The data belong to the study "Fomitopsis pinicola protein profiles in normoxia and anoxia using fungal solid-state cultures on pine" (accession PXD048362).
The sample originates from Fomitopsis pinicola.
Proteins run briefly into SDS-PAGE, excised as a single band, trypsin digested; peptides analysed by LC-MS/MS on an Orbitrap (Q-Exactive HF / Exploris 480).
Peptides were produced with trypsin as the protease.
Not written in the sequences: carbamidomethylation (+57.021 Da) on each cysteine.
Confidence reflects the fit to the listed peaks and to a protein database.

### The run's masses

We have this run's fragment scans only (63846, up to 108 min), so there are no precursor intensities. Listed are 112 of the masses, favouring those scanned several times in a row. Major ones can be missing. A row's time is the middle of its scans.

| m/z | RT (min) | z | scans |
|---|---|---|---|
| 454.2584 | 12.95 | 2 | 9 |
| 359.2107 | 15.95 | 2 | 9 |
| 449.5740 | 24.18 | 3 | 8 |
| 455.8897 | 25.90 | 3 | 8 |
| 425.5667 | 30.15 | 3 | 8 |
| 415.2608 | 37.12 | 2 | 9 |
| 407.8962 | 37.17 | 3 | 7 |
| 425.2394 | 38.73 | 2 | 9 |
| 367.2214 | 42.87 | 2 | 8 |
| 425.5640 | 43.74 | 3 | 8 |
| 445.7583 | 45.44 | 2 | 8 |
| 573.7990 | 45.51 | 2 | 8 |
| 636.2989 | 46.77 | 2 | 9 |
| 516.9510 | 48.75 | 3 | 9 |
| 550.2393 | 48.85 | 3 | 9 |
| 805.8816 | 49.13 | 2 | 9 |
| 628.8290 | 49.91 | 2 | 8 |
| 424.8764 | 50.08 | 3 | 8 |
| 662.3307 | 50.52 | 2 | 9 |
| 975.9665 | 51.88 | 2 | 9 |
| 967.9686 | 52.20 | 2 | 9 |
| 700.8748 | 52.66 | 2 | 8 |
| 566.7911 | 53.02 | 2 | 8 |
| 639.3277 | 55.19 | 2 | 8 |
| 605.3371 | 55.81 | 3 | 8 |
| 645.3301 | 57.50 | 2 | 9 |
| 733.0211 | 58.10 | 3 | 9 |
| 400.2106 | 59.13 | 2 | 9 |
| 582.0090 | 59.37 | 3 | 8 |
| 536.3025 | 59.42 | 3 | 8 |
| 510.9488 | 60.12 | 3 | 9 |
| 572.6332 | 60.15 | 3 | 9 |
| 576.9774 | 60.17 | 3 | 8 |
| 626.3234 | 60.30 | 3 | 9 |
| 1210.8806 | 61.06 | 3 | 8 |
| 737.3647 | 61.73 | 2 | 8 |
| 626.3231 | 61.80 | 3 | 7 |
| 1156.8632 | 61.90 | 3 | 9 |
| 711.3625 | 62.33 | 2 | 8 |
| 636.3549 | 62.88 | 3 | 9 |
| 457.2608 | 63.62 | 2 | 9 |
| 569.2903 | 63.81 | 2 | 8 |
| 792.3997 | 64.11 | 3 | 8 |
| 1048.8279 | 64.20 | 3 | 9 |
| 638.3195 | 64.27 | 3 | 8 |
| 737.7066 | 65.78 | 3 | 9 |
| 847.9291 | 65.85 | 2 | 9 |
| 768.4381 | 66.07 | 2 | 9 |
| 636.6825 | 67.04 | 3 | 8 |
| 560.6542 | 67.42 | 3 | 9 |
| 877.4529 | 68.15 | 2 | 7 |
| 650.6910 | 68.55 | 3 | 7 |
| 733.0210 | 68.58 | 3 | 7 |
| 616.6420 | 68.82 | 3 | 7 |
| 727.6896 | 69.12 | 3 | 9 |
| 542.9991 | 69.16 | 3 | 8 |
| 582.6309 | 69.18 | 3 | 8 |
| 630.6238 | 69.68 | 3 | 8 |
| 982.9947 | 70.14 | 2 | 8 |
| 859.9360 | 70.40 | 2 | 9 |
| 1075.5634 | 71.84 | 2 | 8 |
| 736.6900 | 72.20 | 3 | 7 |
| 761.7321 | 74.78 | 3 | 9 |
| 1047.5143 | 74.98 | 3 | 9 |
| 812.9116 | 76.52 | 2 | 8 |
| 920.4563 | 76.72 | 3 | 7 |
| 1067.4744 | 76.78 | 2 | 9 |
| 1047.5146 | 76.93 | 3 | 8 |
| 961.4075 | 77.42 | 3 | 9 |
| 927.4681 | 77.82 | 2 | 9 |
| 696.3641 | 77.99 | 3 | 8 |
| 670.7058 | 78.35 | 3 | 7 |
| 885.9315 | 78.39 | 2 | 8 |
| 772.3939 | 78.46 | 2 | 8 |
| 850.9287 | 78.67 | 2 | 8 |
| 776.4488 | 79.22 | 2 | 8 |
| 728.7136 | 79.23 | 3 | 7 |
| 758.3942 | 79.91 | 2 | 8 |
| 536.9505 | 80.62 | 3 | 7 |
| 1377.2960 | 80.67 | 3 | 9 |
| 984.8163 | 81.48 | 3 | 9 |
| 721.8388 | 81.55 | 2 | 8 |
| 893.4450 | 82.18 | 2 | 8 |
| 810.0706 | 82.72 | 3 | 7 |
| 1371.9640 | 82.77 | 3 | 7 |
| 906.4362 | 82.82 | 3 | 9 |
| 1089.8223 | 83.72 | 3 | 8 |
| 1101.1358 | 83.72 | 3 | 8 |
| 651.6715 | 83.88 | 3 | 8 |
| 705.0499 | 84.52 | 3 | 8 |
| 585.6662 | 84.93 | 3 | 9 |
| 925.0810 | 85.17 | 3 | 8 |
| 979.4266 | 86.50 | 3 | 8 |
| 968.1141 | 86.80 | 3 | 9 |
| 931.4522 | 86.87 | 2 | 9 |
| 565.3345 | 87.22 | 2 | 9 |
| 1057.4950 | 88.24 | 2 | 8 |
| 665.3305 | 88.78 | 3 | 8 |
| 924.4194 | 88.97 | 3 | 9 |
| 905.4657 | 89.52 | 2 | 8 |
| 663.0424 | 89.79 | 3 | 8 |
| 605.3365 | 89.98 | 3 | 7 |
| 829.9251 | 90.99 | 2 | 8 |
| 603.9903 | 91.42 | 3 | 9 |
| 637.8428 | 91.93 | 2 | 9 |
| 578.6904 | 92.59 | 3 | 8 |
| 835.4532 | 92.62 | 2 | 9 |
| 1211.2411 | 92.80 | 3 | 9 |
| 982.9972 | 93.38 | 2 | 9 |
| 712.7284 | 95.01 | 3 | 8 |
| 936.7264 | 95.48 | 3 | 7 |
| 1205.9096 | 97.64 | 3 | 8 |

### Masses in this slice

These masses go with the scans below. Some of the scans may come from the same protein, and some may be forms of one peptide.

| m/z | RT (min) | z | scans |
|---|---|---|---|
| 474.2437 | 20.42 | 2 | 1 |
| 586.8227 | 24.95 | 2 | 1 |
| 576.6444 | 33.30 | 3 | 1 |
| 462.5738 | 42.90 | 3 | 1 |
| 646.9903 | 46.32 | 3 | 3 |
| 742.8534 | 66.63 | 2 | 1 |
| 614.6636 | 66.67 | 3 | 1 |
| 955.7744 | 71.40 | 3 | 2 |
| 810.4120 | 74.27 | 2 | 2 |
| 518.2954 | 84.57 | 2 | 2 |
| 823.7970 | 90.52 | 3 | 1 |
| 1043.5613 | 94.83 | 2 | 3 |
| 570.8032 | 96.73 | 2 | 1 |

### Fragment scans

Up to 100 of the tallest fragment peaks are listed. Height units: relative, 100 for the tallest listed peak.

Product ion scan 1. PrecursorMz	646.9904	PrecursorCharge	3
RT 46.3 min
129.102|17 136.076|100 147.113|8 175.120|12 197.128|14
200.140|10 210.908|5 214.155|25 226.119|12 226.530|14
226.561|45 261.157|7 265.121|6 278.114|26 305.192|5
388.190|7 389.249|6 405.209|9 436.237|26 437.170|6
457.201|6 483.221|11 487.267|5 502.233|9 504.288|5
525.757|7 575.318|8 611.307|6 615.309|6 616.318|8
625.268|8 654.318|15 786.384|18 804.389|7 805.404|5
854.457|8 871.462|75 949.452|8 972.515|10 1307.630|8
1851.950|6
Candidate: QLYNIGDYTPQAADKNK [99%]
From: tripeptidyl-peptidase II (FOMPIDRAFT_1023152, S8FJT9, Fomitopsis schrenkii)
Identified fragments:
  147.11 y1 +K
  261.16 y2 +N
  389.25 y3 +K
  575.32 y5 +AD
  871.46 y8 +PQA
  436.24 y8^2
  972.52 y9 +T
  1307.63 y12 +GDY
  654.32 y12^2
  405.21 b3 +QLY
  804.39 b7
  129.10 y1-18
  388.19 b3-17
  502.23 b4-17
  615.31 b5-17
  786.38 b7-18
  949.45 b8-18
  214.16 a2
  226.12 int. PQ
  265.12 int. YT
  278.11 int. YN
  437.17 int. GDYT
  483.22 int. PQAAD
  136.08 imm. Y

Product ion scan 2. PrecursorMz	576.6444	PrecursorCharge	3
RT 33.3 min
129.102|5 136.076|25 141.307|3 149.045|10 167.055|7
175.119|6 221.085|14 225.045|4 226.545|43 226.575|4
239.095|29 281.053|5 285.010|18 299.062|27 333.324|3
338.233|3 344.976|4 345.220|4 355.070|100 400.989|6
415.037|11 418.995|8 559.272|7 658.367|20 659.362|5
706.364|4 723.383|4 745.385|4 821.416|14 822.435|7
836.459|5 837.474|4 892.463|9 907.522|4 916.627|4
Candidate: AAIHTQTLAYGQQGLR [90%]
From: Calcium-transporting ATPase (FOMPIDRAFT_102065, S8F232, Fomitopsis schrenkii)
Identified fragments:
  175.12 y1 +R
  345.22 y3 +GL
  658.37 y6 +GQQ
  821.42 y7 +Y
  892.46 y8 +A
  723.38 b7
  836.46 b8 +L
  659.36 y12-18^2
  706.36 b7-17
  136.08 imm. Y

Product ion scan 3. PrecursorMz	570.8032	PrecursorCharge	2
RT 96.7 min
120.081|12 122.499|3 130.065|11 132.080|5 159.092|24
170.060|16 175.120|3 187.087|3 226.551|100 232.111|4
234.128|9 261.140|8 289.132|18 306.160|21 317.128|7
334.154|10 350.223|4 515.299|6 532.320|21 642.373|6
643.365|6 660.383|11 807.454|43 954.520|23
Candidate: WFFQPLRF [99%]
From: 60S ribosomal protein L27 (DAEQUDRAFT_718330, A0A165LBX4, Daedalea quercina)
Identified fragments:
  532.32 y4
  660.38 y5 +Q
  807.45 y6 +F
  954.52 y7 +F
  334.15 b2 +WF
  515.30 y4-17
  306.16 a2
  120.08 imm. F
  159.09 imm. W

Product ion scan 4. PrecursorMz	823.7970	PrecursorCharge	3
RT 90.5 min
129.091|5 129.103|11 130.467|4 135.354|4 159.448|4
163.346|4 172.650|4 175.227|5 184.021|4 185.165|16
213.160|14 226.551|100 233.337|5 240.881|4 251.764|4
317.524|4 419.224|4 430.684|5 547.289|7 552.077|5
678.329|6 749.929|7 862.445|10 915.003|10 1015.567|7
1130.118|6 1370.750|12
Candidate: VILDSISGSVKPGQLLAIMGASGAGK [90%]
From: ABC transporter domain-containing protein (FOMPIDRAFT_1119813, S8EEX5, Fomitopsis schrenkii)
Identified fragments:
  419.22 y5
  547.29 y7 +GA
  678.33 y8 +M
  862.45 y10 +AI
  1370.75 y15
  749.93 y16^2 +K
  915.00 y20^2
  213.16 b2 +VI
  129.10 y1-18
  185.17 a2

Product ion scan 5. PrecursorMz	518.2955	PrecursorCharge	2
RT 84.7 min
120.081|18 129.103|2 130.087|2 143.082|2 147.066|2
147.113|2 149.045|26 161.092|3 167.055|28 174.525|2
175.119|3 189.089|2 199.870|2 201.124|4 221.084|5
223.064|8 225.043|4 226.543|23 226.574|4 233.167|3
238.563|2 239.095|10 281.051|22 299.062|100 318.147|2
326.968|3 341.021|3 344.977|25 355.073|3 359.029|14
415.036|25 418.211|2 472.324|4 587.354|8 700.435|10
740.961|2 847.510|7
Candidate: STFLDILAR [90%]
From: ABC transporter domain-containing protein (FOMPIDRAFT_1119813, S8EEX5, Fomitopsis schrenkii)
Identified fragments:
  175.12 y1 +R
  472.32 y4 +ILA
  587.35 y5 +D
  700.44 y6 +L
  847.51 y7 +F
  189.09 b2 +ST
  318.15 b3-18
  161.09 a2
  120.08 imm. F

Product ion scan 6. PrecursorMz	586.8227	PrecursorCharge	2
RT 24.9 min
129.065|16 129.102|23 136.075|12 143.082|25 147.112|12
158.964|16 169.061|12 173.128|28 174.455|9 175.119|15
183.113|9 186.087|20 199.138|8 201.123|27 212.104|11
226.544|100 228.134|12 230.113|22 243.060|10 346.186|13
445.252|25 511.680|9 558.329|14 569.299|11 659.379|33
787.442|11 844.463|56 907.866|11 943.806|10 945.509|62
Candidate: GAVTGQTLVNGR [99%]
From: ABC transporter domain-containing protein (FOMPIDRAFT_1119813, S8EEX5, Fomitopsis schrenkii)
Identified fragments:
  175.12 y1 +R
  346.19 y3 +NG
  445.25 y4 +V
  558.33 y5 +L
  659.38 y6 +T
  787.44 y7 +Q
  844.46 y8 +G
  945.51 y9 +T
  129.07 b2 +GA
  228.13 b3 +V

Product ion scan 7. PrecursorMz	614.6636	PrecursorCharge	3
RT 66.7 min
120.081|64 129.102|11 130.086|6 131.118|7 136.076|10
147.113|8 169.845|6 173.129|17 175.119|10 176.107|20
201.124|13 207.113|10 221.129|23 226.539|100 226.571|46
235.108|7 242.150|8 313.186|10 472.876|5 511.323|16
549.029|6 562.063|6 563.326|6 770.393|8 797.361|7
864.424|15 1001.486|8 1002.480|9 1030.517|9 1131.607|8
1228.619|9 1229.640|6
Candidate: LQAITSPTSEFIHELR [50%]
From: GmrSD restriction endonucleases N-terminal domain-containing protein (FOMPIDRAFT_1061643, S8FHS3, Fomitopsis schrenkii), if the peptide is right
Identified fragments:
  175.12 y1 +R
  1030.52 y8
  1228.62 y10 +PT
  242.15 b2 +LQ
  313.19 b3 +A
  120.08 imm. F

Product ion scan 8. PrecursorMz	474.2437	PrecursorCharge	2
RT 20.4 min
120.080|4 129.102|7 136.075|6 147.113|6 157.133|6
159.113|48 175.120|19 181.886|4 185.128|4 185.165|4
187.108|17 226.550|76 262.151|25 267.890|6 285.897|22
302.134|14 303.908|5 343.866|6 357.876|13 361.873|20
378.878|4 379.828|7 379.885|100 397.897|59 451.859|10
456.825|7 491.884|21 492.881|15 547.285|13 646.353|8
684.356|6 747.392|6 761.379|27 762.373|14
Candidate: SVDVVADSR [99%]
From: Calcium-transporting ATPase (FOMPIDRAFT_102065, S8F232, Fomitopsis schrenkii)
Identified fragments:
  175.12 y1 +R
  262.15 y2 +S
  547.29 y5 +VAD
  646.35 y6 +V
  761.38 y7 +D
  187.11 b2 +SV
  302.13 b3 +D
  159.11 a2

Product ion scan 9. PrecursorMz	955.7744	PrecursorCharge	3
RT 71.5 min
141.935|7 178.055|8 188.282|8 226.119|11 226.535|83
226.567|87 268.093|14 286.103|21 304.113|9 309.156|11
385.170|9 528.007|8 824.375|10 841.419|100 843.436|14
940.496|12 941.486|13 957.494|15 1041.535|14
Candidate: DTSVPQTISTSYGDDEQTVPYTYAAR [60%]
From: tripeptidyl-peptidase II (FOMPIDRAFT_1023152, S8FJT9, Fomitopsis schrenkii), if the peptide is right
Identified fragments:
  841.42 y7
  940.50 y8 +V
  1041.54 y9 +T
  304.11 b3 +DTS
  286.10 b3-18
  385.17 b4-18

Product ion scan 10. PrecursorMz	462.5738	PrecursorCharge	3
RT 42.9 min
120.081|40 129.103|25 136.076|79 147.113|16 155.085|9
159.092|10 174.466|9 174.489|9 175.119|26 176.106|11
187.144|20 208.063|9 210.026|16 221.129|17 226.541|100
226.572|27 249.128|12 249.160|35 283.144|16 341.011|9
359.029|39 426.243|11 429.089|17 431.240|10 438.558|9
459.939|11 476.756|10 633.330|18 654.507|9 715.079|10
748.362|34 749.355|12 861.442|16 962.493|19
Candidate: LYFTIDENSKR [90%]
From: Glucose-methanol-choline oxidoreductase N-terminal domain-containing protein (FOMPIDRAFT_1150457, S8DUR8, Fomitopsis schrenkii)
Identified fragments:
  175.12 y1 +R
  633.33 y5
  748.36 y6 +D
  861.44 y7 +I
  962.49 y8 +T
  249.16 a2
  120.08 imm. F
  136.08 imm. Y

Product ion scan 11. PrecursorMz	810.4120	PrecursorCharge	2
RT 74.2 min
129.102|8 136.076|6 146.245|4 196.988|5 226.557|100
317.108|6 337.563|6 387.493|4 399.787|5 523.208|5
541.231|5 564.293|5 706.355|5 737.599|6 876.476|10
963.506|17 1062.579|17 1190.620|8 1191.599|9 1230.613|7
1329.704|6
Candidate: SDNLGAVSGLAAQFGGR [90%]
From: ACT domain-containing protein (FOMPIDRAFT_1130827, S8DYQ0, Fomitopsis schrenkii)
Identified fragments:
  564.29 y5
  706.36 y7 +AA
  876.48 y9 +GL
  963.51 y10 +S
  1062.58 y11 +V
  1190.62 y13 +GA
  317.11 b3 +SDN
  541.23 b6-17

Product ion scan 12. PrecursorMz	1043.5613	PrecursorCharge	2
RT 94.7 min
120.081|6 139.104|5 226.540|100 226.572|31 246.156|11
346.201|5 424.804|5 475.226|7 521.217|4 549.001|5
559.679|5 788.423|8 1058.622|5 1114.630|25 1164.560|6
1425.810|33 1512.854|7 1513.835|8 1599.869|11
Candidate: IGGTSASSPTIGGIVSLINDAR [90%]
From: tripeptidyl-peptidase II (FOMPIDRAFT_1023152, S8FJT9, Fomitopsis schrenkii)
Identified fragments:
  246.16 y2 +AR
  475.23 y4 +ND
  788.42 y7 +SLI
  1114.63 y11
  1425.81 y14 +PTI
  1512.85 y15 +S
  1599.87 y16 +S

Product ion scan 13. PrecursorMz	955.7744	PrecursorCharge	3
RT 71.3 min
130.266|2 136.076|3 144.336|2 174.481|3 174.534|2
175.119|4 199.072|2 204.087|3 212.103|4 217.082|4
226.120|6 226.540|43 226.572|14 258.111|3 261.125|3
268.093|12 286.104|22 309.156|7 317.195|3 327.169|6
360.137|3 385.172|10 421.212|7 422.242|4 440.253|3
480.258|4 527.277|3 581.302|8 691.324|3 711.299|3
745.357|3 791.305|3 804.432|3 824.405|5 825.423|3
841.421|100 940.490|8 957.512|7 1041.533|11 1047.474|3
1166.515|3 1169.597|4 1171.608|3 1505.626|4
Candidate: DTSVPQTISTSYGDDEQTVPYTYAAR [90%]
From: tripeptidyl-peptidase II (FOMPIDRAFT_1023152, S8FJT9, Fomitopsis schrenkii)
Identified fragments:
  175.12 y1 +R
  317.20 y3 +AA
  480.26 y4 +Y
  581.30 y5 +T
  841.42 y7 +PY
  421.21 y7^2
  940.49 y8 +V
  1041.53 y9 +T
  1169.60 y10 +Q
  217.08 b2 +DT
  199.07 b2-18
  286.10 b3-18
  385.17 b4-18
  226.12 int. PQ
  258.11 int. EQ
  261.13 int. PY
  309.16 int. PQT-18
  327.17 int. PQT
  440.25 int. PQTI
  136.08 imm. Y

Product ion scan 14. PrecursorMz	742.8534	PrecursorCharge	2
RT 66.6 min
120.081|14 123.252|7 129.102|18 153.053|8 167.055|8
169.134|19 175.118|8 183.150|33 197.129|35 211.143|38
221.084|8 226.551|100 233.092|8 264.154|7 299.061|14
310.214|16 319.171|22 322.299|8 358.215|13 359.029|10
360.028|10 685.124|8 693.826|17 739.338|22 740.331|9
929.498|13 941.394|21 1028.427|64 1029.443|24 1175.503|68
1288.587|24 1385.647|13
Candidate: VPLFSSDFASDGSR [99%]
From: Glucose-methanol-choline oxidoreductase N-terminal domain-containing protein (FOMPIDRAFT_1150457, S8DUR8, Fomitopsis schrenkii)
Identified fragments:
  175.12 y1 +R
  319.17 y3 +GS
  739.34 y7
  941.39 y9 +SD
  1028.43 y10 +S
  1175.50 y11 +F
  1288.59 y12 +L
  1385.65 y13 +P
  197.13 b2 +VP
  310.21 b3 +L
  169.13 a2
  183.15 int. PL-28
  211.14 int. PL
  358.22 int. PLF
  120.08 imm. F

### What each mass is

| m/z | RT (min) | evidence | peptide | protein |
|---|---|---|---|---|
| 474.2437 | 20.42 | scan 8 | SVDVVADSR | Calcium-transporting ATPase (S8F232) |
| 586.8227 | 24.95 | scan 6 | GAVTGQTLVNGR | ABC transporter domain-containing protein (S8EEX5) |
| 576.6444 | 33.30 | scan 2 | AAIHTQTLAYGQQGLR | Calcium-transporting ATPase (S8F232) |
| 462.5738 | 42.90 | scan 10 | LYFTIDENSKR | Glucose-methanol-choline oxidoreductase N-terminal domain-containing protein (S8DUR8) |
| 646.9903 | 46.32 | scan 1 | QLYNIGDYTPQAADKNK | tripeptidyl-peptidase II (S8FJT9) |
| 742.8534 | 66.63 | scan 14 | VPLFSSDFASDGSR | Glucose-methanol-choline oxidoreductase N-terminal domain-containing protein (S8DUR8) |
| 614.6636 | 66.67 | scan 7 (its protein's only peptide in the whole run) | LQAITSPTSEFIHELR (uncertain) | GmrSD restriction endonucleases N-terminal domain-containing protein (S8FHS3), if the peptide is right (rests on one peptide) |
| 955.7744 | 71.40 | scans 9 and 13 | DTSVPQTISTSYGDDEQTVPYTYAAR | tripeptidyl-peptidase II (S8FJT9) |
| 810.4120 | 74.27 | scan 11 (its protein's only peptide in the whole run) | SDNLGAVSGLAAQFGGR | ACT domain-containing protein (S8DYQ0) (rests on one peptide) |
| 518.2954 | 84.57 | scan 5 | STFLDILAR | ABC transporter domain-containing protein (S8EEX5) |
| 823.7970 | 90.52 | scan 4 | VILDSISGSVKPGQLLAIMGASGAGK | ABC transporter domain-containing protein (S8EEX5) |
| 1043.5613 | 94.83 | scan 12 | IGGTSASSPTIGGIVSLINDAR | tripeptidyl-peptidase II (S8FJT9) |
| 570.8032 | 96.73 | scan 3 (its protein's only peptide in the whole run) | WFFQPLRF | 60S ribosomal protein L27 (A0A165LBX4) (rests on one peptide) |

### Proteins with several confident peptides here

- Scans 1, 12 and 13: 3 peptides of tripeptidyl-peptidase II (FOMPIDRAFT_1023152, S8FJT9, Fomitopsis schrenkii). These scans cover residues 231-247, 351-376 and 512-533 of its 609 residues. Scan 9 may belong here too.
- Scans 2 and 8: 2 peptides of Calcium-transporting ATPase (FOMPIDRAFT_102065, S8F232, Fomitopsis schrenkii). These scans cover residues 190-198 and 539-554 of its 993 residues.
- Scans 4, 5 and 6: 3 peptides of ABC transporter domain-containing protein (FOMPIDRAFT_1119813, S8EEX5, Fomitopsis schrenkii). These scans cover residues 383-417 and 422-433 of its 1045 residues.
- Scans 10 and 14: 2 peptides of Glucose-methanol-choline oxidoreductase N-terminal domain-containing protein (FOMPIDRAFT_1150457, S8DUR8, Fomitopsis schrenkii). These scans cover residues 61-74 and 202-212 of its 579 residues.